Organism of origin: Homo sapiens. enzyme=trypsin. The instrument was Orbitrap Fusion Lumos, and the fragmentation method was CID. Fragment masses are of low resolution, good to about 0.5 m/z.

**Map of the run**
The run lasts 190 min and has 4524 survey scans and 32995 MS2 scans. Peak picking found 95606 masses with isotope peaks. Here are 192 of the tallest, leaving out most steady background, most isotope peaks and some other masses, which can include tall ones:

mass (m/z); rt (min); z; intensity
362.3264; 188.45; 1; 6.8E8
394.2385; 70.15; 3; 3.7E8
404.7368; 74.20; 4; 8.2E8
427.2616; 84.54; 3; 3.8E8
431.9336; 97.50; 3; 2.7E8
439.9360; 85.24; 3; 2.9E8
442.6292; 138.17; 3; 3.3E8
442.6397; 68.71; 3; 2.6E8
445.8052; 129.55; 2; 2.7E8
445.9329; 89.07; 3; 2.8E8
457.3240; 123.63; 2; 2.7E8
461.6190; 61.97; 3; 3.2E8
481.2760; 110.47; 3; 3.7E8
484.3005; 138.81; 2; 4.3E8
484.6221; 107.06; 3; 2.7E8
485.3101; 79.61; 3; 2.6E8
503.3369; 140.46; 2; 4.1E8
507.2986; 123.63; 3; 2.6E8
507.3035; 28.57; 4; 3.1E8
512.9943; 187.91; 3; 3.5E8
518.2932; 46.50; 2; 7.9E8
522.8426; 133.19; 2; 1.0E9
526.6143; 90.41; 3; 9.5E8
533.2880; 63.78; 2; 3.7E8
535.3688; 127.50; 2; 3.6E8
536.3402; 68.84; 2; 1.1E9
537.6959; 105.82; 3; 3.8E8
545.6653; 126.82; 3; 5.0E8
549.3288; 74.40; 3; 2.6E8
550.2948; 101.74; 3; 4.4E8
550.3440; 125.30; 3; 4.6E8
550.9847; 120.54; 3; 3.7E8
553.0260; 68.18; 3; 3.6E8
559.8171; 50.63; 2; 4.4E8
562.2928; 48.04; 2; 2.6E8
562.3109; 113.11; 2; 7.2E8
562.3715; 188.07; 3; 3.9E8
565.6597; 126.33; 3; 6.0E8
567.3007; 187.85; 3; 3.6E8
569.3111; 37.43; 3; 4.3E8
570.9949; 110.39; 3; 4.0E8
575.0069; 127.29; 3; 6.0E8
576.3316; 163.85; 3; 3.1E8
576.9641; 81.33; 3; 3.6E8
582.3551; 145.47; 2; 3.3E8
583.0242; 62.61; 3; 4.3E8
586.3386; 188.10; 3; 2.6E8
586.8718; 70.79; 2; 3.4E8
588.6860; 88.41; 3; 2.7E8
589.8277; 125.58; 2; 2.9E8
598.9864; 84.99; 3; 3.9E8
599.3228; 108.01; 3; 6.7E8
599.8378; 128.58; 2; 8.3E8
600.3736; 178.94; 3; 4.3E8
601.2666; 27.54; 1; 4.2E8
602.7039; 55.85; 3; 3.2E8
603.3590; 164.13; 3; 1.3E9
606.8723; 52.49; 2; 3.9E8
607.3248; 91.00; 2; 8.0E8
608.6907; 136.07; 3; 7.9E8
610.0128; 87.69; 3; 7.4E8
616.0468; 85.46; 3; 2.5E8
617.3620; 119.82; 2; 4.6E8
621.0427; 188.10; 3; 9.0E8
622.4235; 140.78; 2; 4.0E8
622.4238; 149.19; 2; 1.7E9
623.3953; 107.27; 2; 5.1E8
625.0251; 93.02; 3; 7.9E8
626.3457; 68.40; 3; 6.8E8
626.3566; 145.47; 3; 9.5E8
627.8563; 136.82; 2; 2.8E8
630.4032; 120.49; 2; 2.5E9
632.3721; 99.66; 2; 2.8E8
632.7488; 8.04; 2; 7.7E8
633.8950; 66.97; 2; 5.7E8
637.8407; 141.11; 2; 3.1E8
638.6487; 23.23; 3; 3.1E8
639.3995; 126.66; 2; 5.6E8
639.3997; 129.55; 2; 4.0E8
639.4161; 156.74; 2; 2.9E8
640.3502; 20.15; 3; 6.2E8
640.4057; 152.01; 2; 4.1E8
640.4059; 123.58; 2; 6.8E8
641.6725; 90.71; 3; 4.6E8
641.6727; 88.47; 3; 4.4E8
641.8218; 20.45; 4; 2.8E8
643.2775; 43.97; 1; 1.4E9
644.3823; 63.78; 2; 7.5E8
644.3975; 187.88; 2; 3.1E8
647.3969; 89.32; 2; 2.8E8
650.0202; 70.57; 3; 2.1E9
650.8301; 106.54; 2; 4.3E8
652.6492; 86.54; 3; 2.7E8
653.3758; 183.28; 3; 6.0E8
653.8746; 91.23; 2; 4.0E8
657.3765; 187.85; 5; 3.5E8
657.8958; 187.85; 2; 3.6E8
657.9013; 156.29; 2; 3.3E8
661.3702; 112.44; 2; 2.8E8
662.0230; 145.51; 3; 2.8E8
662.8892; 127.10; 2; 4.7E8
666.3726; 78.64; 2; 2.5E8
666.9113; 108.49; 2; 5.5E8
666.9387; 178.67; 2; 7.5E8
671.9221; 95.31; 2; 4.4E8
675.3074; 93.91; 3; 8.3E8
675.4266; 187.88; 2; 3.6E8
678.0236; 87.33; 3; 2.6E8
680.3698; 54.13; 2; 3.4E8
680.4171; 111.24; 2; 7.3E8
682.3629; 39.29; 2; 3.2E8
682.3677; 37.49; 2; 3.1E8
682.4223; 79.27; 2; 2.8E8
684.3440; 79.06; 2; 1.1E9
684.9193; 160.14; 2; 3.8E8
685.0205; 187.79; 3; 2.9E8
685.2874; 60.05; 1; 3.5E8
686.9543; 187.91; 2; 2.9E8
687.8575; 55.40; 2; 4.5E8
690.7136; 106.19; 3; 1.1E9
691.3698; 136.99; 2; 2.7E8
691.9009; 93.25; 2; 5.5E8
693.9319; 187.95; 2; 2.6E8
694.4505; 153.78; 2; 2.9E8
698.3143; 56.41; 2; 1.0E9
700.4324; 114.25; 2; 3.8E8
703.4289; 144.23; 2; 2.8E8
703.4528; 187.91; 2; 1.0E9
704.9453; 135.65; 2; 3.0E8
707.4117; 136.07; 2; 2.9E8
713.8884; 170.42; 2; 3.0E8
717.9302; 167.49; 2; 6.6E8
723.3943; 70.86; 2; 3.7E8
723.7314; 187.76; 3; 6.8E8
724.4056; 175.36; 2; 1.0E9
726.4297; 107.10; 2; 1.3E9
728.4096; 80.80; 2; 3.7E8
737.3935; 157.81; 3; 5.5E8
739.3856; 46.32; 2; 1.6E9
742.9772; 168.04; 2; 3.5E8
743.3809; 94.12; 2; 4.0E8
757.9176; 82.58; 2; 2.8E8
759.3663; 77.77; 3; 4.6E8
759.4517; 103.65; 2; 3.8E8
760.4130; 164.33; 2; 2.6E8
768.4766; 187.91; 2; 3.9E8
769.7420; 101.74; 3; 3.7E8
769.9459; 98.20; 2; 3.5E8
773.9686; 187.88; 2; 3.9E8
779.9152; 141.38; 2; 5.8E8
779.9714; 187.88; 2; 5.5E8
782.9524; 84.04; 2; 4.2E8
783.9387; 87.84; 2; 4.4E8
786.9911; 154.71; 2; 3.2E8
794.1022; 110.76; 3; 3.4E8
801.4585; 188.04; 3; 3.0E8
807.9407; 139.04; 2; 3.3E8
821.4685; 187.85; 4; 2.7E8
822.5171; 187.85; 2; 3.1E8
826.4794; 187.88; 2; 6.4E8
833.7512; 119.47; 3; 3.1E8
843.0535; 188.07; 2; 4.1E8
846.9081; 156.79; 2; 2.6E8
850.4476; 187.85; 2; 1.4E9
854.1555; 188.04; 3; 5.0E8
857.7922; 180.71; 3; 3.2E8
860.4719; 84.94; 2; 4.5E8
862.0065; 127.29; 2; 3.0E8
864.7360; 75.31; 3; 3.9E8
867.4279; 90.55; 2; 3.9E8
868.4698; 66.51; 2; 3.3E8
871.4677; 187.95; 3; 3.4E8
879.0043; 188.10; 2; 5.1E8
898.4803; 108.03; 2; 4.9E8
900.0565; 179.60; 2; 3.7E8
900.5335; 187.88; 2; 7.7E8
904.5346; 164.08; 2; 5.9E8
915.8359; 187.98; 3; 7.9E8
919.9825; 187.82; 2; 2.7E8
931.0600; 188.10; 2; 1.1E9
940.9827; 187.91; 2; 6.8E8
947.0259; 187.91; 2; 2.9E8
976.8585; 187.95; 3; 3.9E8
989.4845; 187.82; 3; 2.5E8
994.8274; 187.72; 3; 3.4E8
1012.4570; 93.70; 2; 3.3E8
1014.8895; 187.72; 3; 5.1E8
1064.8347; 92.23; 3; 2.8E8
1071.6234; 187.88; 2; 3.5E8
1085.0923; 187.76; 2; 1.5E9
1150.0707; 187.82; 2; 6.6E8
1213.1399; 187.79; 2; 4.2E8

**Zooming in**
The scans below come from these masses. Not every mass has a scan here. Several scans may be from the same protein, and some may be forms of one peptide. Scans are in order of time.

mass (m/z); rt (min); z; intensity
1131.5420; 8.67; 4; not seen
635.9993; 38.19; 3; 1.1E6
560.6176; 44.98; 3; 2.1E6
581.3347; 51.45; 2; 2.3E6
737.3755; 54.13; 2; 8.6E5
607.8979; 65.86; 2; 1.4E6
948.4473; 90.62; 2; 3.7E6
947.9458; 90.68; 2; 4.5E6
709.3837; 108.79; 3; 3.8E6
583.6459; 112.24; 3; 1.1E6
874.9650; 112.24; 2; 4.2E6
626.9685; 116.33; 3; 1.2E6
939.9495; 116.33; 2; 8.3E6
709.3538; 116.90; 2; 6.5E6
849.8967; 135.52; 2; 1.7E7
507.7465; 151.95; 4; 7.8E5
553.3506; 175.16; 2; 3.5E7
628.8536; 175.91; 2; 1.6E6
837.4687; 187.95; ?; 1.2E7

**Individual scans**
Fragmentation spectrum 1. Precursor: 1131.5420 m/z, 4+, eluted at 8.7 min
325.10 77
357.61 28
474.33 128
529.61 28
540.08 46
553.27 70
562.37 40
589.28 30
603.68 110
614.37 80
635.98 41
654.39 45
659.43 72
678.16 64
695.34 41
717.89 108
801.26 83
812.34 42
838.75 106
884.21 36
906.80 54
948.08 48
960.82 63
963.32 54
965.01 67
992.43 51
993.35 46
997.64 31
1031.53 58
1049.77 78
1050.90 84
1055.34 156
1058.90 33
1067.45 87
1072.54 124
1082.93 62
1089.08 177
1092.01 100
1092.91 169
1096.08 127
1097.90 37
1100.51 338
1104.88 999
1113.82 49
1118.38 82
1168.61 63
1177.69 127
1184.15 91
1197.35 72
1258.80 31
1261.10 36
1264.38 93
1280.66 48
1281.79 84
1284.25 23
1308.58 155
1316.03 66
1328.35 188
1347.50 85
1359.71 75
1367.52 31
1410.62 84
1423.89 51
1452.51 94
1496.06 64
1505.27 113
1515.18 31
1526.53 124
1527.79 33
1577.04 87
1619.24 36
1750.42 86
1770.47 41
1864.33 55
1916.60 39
Proposed peptide: none found

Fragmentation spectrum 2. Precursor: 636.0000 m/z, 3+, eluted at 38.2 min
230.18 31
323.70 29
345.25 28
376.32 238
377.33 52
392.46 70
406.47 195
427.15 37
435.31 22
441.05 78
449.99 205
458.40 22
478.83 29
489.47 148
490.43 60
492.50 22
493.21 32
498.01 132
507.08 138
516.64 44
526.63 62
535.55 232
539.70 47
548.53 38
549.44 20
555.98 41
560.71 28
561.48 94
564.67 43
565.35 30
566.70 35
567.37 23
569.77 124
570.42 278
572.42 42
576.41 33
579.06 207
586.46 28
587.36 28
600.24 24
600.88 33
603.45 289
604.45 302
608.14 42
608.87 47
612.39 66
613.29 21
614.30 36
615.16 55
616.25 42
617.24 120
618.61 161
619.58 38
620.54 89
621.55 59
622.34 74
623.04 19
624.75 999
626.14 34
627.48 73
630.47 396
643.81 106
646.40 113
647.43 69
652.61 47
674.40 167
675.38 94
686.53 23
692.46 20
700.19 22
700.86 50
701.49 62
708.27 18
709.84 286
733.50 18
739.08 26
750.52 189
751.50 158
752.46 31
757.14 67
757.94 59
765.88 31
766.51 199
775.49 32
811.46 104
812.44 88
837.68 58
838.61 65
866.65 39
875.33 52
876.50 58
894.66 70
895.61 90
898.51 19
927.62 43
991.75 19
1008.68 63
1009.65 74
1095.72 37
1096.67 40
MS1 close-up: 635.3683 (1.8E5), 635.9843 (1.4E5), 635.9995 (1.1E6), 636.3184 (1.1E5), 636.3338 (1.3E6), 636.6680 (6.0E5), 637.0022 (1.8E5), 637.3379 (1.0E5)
Proposed peptide: [TMT6plex]-QNSDHSNGSFNLK[TMT6plex]
Probability correct: 0.99
Lower-ranked matches: none close
From: Transcription initiation factor IIE subunit beta (GTF2E2, P29084)
Peaks accounted for:
m/z 376.32: y1
m/z 377.33: y1 isotope
m/z 406.47: b5++
m/z 449.99: b6++ or y10+++
m/z 489.47: y2
m/z 490.43: y2 isotope
m/z 498.01: b7-H2O++
m/z 507.08: b7++
m/z 535.55: b8++
m/z 569.77: b9-H2O++
m/z 579.06: b9++
m/z 586.46: y3-NH3
m/z 603.45: y3
m/z 617.24: y9++
m/z 630.47: precursor-H2O+++
m/z 646.40: a4
m/z 674.40: b4 or y10++
m/z 750.52: y4
m/z 811.46: b5
m/z 894.66: y6
m/z 898.51: b6
m/z 1008.68: y7
m/z 1095.72: y8

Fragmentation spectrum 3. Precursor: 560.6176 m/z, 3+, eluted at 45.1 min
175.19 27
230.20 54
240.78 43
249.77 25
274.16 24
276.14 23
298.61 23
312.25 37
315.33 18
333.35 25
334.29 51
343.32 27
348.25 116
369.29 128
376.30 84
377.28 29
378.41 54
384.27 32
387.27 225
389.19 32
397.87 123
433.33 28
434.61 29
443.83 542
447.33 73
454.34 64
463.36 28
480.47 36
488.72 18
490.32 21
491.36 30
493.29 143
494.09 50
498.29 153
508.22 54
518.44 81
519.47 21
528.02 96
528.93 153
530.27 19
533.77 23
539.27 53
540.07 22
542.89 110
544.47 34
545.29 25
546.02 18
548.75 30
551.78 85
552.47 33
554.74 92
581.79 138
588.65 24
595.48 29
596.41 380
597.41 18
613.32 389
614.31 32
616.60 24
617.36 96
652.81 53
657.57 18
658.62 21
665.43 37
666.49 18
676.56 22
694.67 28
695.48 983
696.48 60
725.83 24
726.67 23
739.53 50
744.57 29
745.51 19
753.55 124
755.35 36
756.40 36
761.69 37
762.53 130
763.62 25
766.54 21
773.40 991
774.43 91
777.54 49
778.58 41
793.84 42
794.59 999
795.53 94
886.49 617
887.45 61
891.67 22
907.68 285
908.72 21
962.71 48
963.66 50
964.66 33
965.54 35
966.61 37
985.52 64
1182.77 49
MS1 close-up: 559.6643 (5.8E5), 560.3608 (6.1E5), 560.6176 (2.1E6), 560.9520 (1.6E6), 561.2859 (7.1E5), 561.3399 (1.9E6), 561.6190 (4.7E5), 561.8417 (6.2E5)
Proposed peptide: [TMT6plex]-PGPDVVIC[Carbamidomethyl]DEGHR
Probability correct: 0.99
Lower-ranked matches: none close
From: Helicase ARIP4 (RAD54L2, Q9Y4B4)
Peaks accounted for:
m/z 175.19: y1
m/z 312.25: y2
m/z 348.25: b5++
m/z 369.29: y3
m/z 384.27: b2
m/z 387.27: y6++
m/z 397.87: b6++
m/z 443.83: y7++
m/z 454.34: b7++
m/z 463.36: b3-H2O
m/z 493.29: y8++
m/z 498.29: y4
m/z 542.89: y9++
m/z 554.74: precursor-H2O+++
m/z 596.41: b4
m/z 597.41: b4 isotope
m/z 613.32: y5
m/z 614.31: y5 isotope
m/z 695.48: b5
m/z 696.48: b5 isotope
m/z 753.55: b12++
m/z 773.40: y6
m/z 774.43: y6 isotope
m/z 794.59: b6
m/z 795.53: b6 isotope
m/z 886.49: y7
m/z 887.45: y7 isotope
m/z 907.68: b7
m/z 908.72: b7 isotope
m/z 985.52: y8
m/z 1182.77: b9

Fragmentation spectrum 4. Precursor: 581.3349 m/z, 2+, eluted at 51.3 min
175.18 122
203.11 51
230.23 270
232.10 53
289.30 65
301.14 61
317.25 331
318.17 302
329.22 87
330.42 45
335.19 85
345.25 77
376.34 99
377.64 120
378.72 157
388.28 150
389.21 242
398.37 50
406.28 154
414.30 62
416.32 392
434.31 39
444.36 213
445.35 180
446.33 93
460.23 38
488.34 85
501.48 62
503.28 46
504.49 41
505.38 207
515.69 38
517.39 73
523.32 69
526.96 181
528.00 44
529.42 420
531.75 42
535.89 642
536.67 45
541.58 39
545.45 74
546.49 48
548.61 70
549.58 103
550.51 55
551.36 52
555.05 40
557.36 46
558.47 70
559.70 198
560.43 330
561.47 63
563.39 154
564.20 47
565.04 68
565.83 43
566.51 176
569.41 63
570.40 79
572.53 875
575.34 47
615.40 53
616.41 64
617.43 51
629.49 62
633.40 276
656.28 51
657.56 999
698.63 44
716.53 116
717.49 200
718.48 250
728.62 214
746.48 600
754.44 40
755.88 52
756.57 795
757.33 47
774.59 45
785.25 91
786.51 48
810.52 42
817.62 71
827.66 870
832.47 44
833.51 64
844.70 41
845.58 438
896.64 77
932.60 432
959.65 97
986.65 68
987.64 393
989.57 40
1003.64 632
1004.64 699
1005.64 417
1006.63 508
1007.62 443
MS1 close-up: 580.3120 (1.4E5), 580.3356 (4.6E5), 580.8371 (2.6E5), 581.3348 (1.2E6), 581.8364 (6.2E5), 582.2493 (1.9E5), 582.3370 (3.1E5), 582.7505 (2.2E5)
Proposed peptide: [TMT6plex]-SVLQVAC[Carbamidomethyl]R
Probability correct: 0.99
Lower-ranked matches: none close
From: Serine/threonine-protein kinase VRK3 (VRK3, Q8IV63)
Peaks accounted for:
m/z 175.18: y1
m/z 289.30: a1
m/z 335.19: y2
m/z 388.28: y3-H2O or a2
m/z 389.21: y3-NH3
m/z 398.37: b2-H2O
m/z 406.28: y3
m/z 416.32: b2
m/z 488.34: y4-NH3
m/z 501.48: a3
m/z 505.38: y4
m/z 529.42: b3
m/z 572.53: precursor-H2O++
m/z 615.40: y5-H2O
m/z 616.41: y5-NH3
m/z 629.49: a4
m/z 633.40: y5
m/z 657.56: b4
m/z 746.48: y6
m/z 756.57: b5
m/z 810.52: b6-NH3
m/z 827.66: b6
m/z 845.58: y7
m/z 959.65: a7
m/z 987.64: b7

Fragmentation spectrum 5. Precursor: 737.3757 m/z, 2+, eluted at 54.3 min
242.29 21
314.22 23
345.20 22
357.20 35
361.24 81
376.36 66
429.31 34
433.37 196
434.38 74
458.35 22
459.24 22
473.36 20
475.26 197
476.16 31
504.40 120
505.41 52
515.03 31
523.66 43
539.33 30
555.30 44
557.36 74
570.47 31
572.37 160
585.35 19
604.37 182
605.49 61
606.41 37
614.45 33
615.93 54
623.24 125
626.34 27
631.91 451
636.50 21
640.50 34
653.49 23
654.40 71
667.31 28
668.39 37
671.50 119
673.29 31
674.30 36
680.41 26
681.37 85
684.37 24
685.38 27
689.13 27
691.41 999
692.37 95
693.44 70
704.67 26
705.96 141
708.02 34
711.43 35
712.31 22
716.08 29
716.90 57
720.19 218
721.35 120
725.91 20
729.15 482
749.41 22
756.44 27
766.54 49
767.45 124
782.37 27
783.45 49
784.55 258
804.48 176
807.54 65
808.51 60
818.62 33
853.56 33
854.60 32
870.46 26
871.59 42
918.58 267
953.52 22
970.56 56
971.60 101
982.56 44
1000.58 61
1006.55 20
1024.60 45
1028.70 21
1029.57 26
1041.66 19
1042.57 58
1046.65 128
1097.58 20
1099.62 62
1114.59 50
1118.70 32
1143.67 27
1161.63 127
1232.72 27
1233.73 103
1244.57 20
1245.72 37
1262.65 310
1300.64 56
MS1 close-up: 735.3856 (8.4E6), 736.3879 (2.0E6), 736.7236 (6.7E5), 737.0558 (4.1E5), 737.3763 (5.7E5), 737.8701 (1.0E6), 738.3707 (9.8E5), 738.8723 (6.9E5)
Proposed peptide: LQDFYDSTAGK[TMT6plex]
Probability correct: 0.90
Lower-ranked matches: none close
From: 5'-deoxynucleotidase HDDC2 (HDDC2, Q7Z4H3)
Peaks accounted for:
m/z 242.29: b2
m/z 357.20: b3
m/z 376.36: y1
m/z 433.37: y2
m/z 434.38: y2 isotope
m/z 504.40: y3 or b4
m/z 667.31: b5
m/z 782.37: b6
m/z 807.54: y6
m/z 1041.66: b9
m/z 1099.62: y8-H2O
m/z 1232.72: y9

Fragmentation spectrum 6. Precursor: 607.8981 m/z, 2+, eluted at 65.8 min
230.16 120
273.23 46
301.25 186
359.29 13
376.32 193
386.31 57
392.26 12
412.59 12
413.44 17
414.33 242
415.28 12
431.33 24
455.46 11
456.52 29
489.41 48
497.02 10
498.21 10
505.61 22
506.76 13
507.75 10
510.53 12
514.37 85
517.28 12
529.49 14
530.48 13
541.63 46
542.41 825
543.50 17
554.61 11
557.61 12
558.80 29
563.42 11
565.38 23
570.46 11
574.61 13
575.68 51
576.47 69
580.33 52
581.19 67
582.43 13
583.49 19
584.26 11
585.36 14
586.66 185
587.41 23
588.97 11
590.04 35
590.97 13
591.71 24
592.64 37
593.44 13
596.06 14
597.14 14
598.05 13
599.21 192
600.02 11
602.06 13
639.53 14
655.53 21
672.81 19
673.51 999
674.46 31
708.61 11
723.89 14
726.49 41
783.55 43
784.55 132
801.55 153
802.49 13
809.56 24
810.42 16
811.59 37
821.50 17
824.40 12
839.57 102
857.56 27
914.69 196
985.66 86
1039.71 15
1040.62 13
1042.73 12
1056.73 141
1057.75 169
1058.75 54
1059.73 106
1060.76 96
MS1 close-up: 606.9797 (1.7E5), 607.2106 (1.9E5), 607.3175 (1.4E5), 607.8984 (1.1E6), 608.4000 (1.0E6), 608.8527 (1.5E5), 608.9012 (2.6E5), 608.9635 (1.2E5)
Proposed peptide: [TMT6plex]-ALQPSIK[TMT6plex]
Probability correct: 0.99
Lower-ranked matches: none close
From: Integrator complex subunit 2 (INTS2, Q9H0H0)
Peaks accounted for:
m/z 273.23: a1
m/z 301.25: b1
m/z 376.32: y1
m/z 386.31: a2
m/z 414.33: b2
m/z 415.28: b2 isotope
m/z 489.41: y2
m/z 514.37: a3
m/z 542.41: b3
m/z 543.50: b3 isotope
m/z 576.47: y3
m/z 599.21: precursor-H2O++
m/z 655.53: y4-H2O
m/z 673.51: y4
m/z 674.46: y4 isotope
m/z 726.49: b5
m/z 783.55: y5-H2O
m/z 784.55: y5-NH3
m/z 801.55: y5
m/z 802.49: y5 isotope
m/z 811.59: a6
m/z 839.57: b6
m/z 914.69: y6

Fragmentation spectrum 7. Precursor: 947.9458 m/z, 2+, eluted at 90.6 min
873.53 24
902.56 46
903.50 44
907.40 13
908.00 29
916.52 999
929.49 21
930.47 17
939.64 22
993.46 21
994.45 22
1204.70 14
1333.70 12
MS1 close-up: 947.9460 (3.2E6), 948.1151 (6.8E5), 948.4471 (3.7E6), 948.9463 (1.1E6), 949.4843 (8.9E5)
Proposed peptide: [TMT6plex]-GM[Oxidation]EEGEDNLLC[Carbamidomethyl]NLR
Probability correct: 0.60
Lower-ranked matches: none close
From: Integrator complex subunit 2 (INTS2, Q9H0H0), if the peptide is right
Peaks accounted for:
m/z 902.56: y7
m/z 993.46: b7
m/z 1333.70: b10

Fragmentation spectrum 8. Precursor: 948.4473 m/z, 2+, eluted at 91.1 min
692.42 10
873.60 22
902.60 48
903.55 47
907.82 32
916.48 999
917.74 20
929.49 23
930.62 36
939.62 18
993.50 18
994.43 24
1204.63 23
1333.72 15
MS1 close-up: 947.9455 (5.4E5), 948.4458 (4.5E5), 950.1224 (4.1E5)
Proposed peptide: [TMT6plex]-GM[Oxidation]EEGEDNLLC[Carbamidomethyl]NLR with an M+1 precursor
Probability correct: 0.60
Lower-ranked matches: none close
From: Integrator complex subunit 2 (INTS2, Q9H0H0), if the peptide is right
Peaks accounted for:
m/z 692.42: b4
m/z 902.60: y7
m/z 993.50: b7
m/z 1333.72: b10

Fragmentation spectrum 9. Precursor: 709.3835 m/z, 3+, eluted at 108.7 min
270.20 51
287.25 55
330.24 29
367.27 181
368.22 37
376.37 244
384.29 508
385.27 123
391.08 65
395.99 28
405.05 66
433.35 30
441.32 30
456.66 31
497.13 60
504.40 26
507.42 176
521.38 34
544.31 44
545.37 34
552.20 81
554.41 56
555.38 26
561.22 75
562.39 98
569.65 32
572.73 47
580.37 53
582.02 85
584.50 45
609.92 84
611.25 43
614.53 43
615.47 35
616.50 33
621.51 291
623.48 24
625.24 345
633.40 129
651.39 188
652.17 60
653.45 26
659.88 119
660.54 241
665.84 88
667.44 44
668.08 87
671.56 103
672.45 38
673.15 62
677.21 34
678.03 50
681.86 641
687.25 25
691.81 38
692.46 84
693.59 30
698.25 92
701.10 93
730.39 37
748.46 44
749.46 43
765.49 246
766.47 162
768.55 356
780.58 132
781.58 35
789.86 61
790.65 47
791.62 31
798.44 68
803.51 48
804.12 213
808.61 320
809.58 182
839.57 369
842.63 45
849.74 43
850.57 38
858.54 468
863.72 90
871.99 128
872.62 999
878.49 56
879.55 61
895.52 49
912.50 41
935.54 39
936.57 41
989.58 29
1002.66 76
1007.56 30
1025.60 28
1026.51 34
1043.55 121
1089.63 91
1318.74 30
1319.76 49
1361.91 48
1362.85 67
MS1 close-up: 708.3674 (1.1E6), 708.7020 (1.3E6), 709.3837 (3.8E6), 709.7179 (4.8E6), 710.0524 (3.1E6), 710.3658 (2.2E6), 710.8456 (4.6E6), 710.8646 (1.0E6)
Proposed peptide: [TMT6plex]-ILQSHPSQQLPFHPPGN
Probability correct: 0.99
Lower-ranked matches: none close
From: Isoform 9 of Ataxin-2-like protein (ATXN2L, Q8WWM7-9)
Peaks accounted for:
m/z 287.25: y3
m/z 367.27: y4-NH3
m/z 368.22: y4-NH3 isotope
m/z 384.29: y4
m/z 385.27: y4 isotope
m/z 521.38: y5
m/z 582.02: b13+++
m/z 584.50: b3
m/z 625.24: b9++
m/z 659.88: y12++
m/z 665.84: b16+++
m/z 671.56: b4
m/z 672.45: b4 isotope
m/z 681.86: b10++
m/z 765.49: y7
m/z 780.58: a5
m/z 803.51: b12++
m/z 808.61: b5
m/z 809.58: b5 isotope
m/z 871.99: b13++
m/z 878.49: y8
m/z 1318.74: y12
m/z 1361.91: b10

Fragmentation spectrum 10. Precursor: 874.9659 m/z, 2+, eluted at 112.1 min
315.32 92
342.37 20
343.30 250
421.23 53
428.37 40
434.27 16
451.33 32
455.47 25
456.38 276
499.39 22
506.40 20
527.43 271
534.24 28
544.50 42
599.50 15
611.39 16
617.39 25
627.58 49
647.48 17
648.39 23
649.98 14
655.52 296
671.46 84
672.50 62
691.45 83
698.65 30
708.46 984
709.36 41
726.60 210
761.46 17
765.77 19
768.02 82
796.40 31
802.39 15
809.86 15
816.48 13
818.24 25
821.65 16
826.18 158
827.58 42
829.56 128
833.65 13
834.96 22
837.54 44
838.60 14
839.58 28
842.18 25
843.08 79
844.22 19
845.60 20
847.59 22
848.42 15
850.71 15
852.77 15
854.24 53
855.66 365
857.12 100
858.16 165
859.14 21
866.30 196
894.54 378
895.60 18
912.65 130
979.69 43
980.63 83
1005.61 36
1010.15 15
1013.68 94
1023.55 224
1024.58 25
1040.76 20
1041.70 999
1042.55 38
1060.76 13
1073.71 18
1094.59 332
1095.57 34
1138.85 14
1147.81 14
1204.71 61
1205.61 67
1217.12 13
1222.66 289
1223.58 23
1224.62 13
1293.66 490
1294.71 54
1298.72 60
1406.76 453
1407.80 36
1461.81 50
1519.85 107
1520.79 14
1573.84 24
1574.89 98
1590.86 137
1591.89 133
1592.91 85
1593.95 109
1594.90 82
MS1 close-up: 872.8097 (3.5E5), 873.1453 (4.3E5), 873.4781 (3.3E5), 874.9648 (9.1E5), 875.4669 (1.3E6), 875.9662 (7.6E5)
Proposed peptide: [TMT6plex]-LLAQAEGEPC[Carbamidomethyl]YIR
Probability correct: 0.99
Lower-ranked matches: none close
From: Non-receptor tyrosine-protein kinase TYK2 (TYK2, P29597)
Peaks accounted for:
m/z 315.32: a1
m/z 343.30: b1
m/z 428.37: a2
m/z 451.33: y3
m/z 456.38: b2
m/z 499.39: a3
m/z 527.43: b3
m/z 611.39: y4
m/z 627.58: a4
m/z 655.52: b4
m/z 691.45: y5-NH3
m/z 698.65: a5
m/z 708.46: y5
m/z 709.36: y5 isotope
m/z 726.60: b5
m/z 827.58: a6
m/z 855.66: b6
m/z 866.30: precursor-H2O++
m/z 894.54: y7
m/z 912.65: b7
m/z 1005.61: y8-H2O
m/z 1013.68: a8
m/z 1023.55: y8
m/z 1041.70: b8
m/z 1042.55: b8 isotope
m/z 1094.59: y9
m/z 1095.57: y9 isotope
m/z 1204.71: y10-H2O
m/z 1205.61: y10-NH3
m/z 1222.66: y10
m/z 1223.58: y10 isotope
m/z 1293.66: y11
m/z 1294.71: y11 isotope
m/z 1298.72: b10
m/z 1406.76: y12
m/z 1407.80: y12 isotope
m/z 1461.81: b11
m/z 1574.89: b12

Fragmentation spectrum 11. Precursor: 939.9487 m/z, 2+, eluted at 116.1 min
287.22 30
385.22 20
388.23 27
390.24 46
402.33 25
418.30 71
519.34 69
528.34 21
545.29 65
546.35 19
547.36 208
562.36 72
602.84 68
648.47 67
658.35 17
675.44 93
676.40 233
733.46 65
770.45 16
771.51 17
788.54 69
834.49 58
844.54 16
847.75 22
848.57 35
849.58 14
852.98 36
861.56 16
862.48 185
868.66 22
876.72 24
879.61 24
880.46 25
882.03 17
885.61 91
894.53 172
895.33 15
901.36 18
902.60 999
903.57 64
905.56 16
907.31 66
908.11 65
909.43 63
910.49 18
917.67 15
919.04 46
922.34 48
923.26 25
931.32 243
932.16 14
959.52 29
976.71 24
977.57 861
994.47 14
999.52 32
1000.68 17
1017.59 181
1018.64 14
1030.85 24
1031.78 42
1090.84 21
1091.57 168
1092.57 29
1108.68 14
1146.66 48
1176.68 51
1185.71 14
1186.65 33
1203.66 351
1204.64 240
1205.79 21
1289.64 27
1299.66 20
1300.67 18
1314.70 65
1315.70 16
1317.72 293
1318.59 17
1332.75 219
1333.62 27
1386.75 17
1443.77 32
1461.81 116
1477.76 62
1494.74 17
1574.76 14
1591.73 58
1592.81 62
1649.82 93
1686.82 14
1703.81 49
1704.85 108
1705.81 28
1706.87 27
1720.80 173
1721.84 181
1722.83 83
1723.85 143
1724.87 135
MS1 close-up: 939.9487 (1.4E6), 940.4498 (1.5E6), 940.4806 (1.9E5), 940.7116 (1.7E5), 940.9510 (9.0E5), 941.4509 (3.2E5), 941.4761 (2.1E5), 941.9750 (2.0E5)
Proposed peptide: [TMT6plex]-GMEEGEDNLLC[Carbamidomethyl]NLR
Probability correct: 0.99
Lower-ranked matches: none close
From: Integrator complex subunit 2 (INTS2, Q9H0H0)
Peaks accounted for:
m/z 287.22: b1
m/z 385.22: y3-NH3
m/z 390.24: a2
m/z 402.33: y3
m/z 418.30: b2
m/z 519.34: a3
m/z 545.29: y4-NH3
m/z 546.35: y4-NH3 isotope
m/z 547.36: b3
m/z 562.36: y4
m/z 648.47: a4
m/z 675.44: y5
m/z 676.40: b4
m/z 733.46: b5
m/z 788.54: y6
m/z 834.49: a6
m/z 862.48: b6
m/z 885.61: y7-NH3
m/z 902.60: y7
m/z 903.57: y7 isotope
m/z 931.32: precursor-H2O++
m/z 959.52: b7-H2O
m/z 977.57: b7
m/z 999.52: y8-H2O
m/z 1000.68: y8-H2O isotope
m/z 1017.59: y8
m/z 1018.64: y8 isotope
m/z 1091.57: b8
m/z 1092.57: b8 isotope
m/z 1146.66: y9
m/z 1176.68: a9
m/z 1185.71: y10-H2O
m/z 1203.66: y10
m/z 1204.64: b9
m/z 1205.79: b9 isotope
m/z 1299.66: b10-H2O
m/z 1314.70: y11-H2O
m/z 1317.72: b10
m/z 1318.59: b10 isotope
m/z 1332.75: y11
m/z 1333.62: y11 isotope
m/z 1443.77: y12-H2O
m/z 1461.81: y12
m/z 1477.76: b11
m/z 1591.73: b12
m/z 1592.81: y13
m/z 1686.82: b13-H2O
m/z 1704.85: b13
m/z 1705.81: b13 isotope

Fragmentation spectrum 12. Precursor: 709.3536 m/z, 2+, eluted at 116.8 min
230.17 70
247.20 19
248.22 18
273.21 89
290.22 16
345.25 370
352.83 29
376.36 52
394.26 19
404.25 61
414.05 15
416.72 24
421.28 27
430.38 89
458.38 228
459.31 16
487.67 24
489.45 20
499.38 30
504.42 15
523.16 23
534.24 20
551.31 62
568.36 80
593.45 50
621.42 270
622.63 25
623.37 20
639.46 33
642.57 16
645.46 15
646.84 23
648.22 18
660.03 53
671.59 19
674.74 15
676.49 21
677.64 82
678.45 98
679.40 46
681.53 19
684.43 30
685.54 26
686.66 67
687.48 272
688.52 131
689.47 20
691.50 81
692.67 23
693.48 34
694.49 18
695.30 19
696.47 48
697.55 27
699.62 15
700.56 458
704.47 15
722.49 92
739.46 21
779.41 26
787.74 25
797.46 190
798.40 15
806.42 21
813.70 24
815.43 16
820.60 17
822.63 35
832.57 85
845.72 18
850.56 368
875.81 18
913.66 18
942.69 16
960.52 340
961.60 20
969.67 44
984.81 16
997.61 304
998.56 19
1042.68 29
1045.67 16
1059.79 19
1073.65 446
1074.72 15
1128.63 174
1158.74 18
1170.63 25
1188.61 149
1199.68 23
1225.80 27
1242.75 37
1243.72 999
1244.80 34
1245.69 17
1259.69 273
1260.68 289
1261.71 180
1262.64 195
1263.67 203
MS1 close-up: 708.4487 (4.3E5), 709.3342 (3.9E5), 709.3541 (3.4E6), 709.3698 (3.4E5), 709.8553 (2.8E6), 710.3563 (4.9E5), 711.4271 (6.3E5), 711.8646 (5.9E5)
Proposed peptide: [TMT6plex]-DLYTQFMDR
Probability correct: 0.99
Lower-ranked matches: none close
From: Helicase ARIP4 (RAD54L2, Q9Y4B4)
Peaks accounted for:
m/z 273.21: y2-NH3
m/z 345.25: b1
m/z 404.25: y3-NH3
m/z 421.28: y3
m/z 430.38: a2
m/z 458.38: b2
m/z 459.31: b2 isotope
m/z 551.31: y4-NH3
m/z 568.36: y4
m/z 593.45: a3
m/z 621.42: b3
m/z 678.45: y5-H2O
m/z 696.47: y5
m/z 697.55: y5 isotope
m/z 700.56: precursor-H2O++
m/z 722.49: b4
m/z 779.41: y6-H2O
m/z 797.46: y6
m/z 798.40: y6 isotope
m/z 822.63: a5
m/z 832.57: b5-H2O
m/z 850.56: b5
m/z 960.52: y7
m/z 961.60: y7 isotope
m/z 969.67: a6
m/z 997.61: b6
m/z 998.56: b6 isotope
m/z 1073.65: y8
m/z 1074.72: y8 isotope
m/z 1128.63: b7
m/z 1225.80: b8-H2O
m/z 1243.72: b8
m/z 1244.80: b8 isotope

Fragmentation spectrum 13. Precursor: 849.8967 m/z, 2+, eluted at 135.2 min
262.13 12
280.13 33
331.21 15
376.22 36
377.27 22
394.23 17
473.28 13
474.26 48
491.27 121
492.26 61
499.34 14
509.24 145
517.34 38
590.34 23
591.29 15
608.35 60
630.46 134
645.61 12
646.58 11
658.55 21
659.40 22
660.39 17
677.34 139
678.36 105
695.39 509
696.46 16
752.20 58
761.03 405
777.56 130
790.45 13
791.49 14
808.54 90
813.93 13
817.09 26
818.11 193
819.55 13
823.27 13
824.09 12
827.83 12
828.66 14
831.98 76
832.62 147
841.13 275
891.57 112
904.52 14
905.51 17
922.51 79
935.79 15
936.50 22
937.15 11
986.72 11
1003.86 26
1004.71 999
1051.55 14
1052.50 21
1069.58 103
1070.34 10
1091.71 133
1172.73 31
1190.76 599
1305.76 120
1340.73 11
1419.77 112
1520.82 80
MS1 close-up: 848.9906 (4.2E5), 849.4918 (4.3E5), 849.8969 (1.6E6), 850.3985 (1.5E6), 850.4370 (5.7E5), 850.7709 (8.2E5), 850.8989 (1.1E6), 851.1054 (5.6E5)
Proposed peptide: [TMT6plex]-EDGVFNISVDNTC[Carbamidomethyl]
Probability correct: 0.99
Lower-ranked matches: none close
From: GMP synthase [glutamine-hydrolyzing] (GMPS, P49915)
Peaks accounted for:
m/z 280.13: y2
m/z 376.22: y3-H2O
m/z 394.23: y3
m/z 474.26: b2
m/z 491.27: y4-H2O
m/z 509.24: y4
m/z 590.34: y5-H2O
m/z 608.35: y5
m/z 630.46: b4
m/z 677.34: y6-H2O
m/z 695.39: y6
m/z 696.46: y6 isotope
m/z 777.56: b5
m/z 808.54: y7
m/z 841.13: precursor-H2O++
m/z 891.57: b6
m/z 922.51: y8
m/z 1004.71: b7
m/z 1052.50: y9-NH3
m/z 1069.58: y9
m/z 1091.71: b8
m/z 1172.73: b9-H2O
m/z 1190.76: b9
m/z 1305.76: b10
m/z 1419.77: b11
m/z 1520.82: b12

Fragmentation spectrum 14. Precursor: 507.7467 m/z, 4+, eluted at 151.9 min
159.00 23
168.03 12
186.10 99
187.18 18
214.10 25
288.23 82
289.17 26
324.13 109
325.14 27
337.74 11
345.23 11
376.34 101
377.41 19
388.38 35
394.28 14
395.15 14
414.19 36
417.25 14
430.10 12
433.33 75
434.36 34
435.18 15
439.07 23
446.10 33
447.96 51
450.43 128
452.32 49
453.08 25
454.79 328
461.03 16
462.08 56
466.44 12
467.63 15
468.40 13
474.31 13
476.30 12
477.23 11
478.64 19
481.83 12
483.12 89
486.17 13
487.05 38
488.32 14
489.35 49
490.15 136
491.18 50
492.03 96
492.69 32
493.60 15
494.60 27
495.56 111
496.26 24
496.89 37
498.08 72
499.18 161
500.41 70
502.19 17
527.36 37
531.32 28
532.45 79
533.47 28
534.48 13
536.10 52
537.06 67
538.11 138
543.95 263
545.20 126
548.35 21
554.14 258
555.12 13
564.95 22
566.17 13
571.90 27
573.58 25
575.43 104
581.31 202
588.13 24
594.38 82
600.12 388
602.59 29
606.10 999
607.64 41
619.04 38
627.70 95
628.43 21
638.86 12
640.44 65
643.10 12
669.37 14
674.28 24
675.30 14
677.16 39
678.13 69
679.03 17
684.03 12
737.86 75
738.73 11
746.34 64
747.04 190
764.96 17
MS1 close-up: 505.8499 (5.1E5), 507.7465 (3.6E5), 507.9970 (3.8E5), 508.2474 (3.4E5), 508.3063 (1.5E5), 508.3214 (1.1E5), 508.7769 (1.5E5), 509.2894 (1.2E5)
Proposed peptide: unknown

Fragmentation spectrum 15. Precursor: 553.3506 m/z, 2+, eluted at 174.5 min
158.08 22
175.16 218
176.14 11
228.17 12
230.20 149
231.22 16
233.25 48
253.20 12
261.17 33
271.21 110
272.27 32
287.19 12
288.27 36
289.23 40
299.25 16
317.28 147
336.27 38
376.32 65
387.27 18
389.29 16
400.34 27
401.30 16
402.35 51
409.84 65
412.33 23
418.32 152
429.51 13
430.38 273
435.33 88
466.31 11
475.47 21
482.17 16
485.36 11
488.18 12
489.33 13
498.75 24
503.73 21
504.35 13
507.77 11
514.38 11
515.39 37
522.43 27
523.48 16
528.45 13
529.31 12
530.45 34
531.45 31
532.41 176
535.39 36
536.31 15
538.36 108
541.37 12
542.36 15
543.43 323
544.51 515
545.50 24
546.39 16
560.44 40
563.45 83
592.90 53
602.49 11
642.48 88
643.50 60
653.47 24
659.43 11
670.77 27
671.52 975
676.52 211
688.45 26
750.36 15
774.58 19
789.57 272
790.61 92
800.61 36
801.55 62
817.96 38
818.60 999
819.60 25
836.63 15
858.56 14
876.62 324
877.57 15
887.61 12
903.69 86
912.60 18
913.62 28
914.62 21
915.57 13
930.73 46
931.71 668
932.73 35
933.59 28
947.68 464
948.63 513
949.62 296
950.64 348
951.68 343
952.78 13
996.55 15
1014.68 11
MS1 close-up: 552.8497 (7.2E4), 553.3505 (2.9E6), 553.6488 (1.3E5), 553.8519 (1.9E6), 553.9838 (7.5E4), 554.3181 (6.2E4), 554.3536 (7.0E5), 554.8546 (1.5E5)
Proposed peptide: [TMT6plex]-SLLQFLR
Probability correct: 0.99
Lower-ranked matches: none close
From: 5'-deoxynucleotidase HDDC2 (HDDC2, Q7Z4H3)
Peaks accounted for:
m/z 158.08: y1-NH3
m/z 175.16: y1
m/z 271.21: y2-NH3
m/z 288.27: y2
m/z 289.23: a1
m/z 317.28: b1
m/z 402.35: a2
m/z 412.33: b2-H2O
m/z 418.32: y3-NH3
m/z 430.38: b2
m/z 435.33: y3
m/z 515.39: a3
m/z 543.43: b3
m/z 544.51: precursor-H2O++
m/z 563.45: y4
m/z 653.47: b4-H2O
m/z 671.52: b4
m/z 676.52: y5
m/z 789.57: y6
m/z 790.61: y6 isotope
m/z 800.61: b5-H2O
m/z 801.55: b5-NH3
m/z 818.60: b5
m/z 819.60: b5 isotope
m/z 903.69: a6
m/z 913.62: b6-H2O
m/z 931.71: b6
m/z 932.73: b6 isotope

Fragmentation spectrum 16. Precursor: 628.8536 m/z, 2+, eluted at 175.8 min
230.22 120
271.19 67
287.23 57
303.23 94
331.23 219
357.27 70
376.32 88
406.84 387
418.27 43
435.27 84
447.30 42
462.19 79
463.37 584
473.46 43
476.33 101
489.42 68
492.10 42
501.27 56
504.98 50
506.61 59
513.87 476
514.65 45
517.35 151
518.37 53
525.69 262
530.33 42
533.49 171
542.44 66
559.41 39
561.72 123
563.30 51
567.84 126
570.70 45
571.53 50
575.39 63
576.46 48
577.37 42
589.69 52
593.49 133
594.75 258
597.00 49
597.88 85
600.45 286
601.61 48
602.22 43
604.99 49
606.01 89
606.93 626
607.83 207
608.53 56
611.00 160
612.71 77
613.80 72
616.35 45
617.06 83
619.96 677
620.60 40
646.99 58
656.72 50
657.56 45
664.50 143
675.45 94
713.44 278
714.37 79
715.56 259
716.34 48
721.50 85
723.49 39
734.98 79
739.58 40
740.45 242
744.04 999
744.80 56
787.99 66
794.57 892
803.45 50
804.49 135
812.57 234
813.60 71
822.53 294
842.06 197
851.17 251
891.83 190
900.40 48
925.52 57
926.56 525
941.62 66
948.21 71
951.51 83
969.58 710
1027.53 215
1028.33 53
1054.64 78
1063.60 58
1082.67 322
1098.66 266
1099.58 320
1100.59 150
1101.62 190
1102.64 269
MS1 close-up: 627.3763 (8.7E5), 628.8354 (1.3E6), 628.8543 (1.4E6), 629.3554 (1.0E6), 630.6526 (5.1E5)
Proposed peptide: [TMT6plex]-TWFGTFIR
Probability correct: 0.99
Lower-ranked matches: none close
From: Integrator complex subunit 2 (INTS2, Q9H0H0)
Peaks accounted for:
m/z 303.23: a1
m/z 331.23: b1
m/z 418.27: y3-NH3
m/z 435.27: y3
m/z 489.42: a2
m/z 517.35: b2
m/z 575.39: y5-H2O
m/z 593.49: y5
m/z 619.96: precursor-H2O++
m/z 664.50: b3
m/z 721.50: b4
m/z 723.49: y6-NH3
m/z 740.45: y6
m/z 804.49: b5-H2O
m/z 822.53: b5
m/z 926.56: y7
m/z 941.62: a6
m/z 951.51: b6-H2O
m/z 969.58: b6
m/z 1054.64: a7
m/z 1082.67: b7

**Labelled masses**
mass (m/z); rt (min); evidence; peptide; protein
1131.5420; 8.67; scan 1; unassigned; -
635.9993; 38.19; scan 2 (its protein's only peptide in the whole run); [TMT6plex]-QNSDHSNGSFNLK[TMT6plex]; GTF2E2 (rests on one peptide)
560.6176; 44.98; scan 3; [TMT6plex]-PGPDVVIC[Carbamidomethyl]DEGHR; RAD54L2
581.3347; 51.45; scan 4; [TMT6plex]-SVLQVAC[Carbamidomethyl]R; VRK3
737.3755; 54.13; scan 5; LQDFYDSTAGK[TMT6plex]; HDDC2
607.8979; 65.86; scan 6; [TMT6plex]-ALQPSIK[TMT6plex]; INTS2
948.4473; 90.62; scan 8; [TMT6plex]-GM[Oxidation]EEGEDNLLC[Carbamidomethyl]NLR with an M+1 precursor (uncertain); INTS2, if the peptide is right
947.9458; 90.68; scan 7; [TMT6plex]-GM[Oxidation]EEGEDNLLC[Carbamidomethyl]NLR (uncertain); INTS2, if the peptide is right
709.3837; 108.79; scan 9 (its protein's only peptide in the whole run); [TMT6plex]-ILQSHPSQQLPFHPPGN; ATXN2L (rests on one peptide)
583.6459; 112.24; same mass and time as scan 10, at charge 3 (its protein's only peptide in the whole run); [TMT6plex]-LLAQAEGEPC[Carbamidomethyl]YIR; TYK2 (rests on one peptide)
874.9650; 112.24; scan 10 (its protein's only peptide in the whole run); [TMT6plex]-LLAQAEGEPC[Carbamidomethyl]YIR; TYK2 (rests on one peptide)
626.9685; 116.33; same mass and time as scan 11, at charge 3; [TMT6plex]-GMEEGEDNLLC[Carbamidomethyl]NLR; INTS2
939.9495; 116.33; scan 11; [TMT6plex]-GMEEGEDNLLC[Carbamidomethyl]NLR; INTS2
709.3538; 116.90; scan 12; [TMT6plex]-DLYTQFMDR; RAD54L2
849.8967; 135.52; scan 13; [TMT6plex]-EDGVFNISVDNTC[Carbamidomethyl]; GMPS
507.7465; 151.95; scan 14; unassigned; -
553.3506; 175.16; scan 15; [TMT6plex]-SLLQFLR; HDDC2
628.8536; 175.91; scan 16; [TMT6plex]-TWFGTFIR; INTS2
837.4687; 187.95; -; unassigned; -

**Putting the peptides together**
- Scans 3 and 12: 2 peptides of Helicase ARIP4 (RAD54L2, Q9Y4B4). These scans cover residues 455-467 and 589-597 of its 1467 residues.
- Scans 5 and 15: 2 peptides of 5'-deoxynucleotidase HDDC2 (HDDC2, Q7Z4H3). These scans cover residues 16-22 and 164-174 of its 204 residues.
- Scans 6, 11 and 16: 3 peptides of Integrator complex subunit 2 (INTS2, Q9H0H0). These scans cover residues 315-322, 835-841 and 978-991 of its 1204 residues. Scans 7 and 8 may belong here too.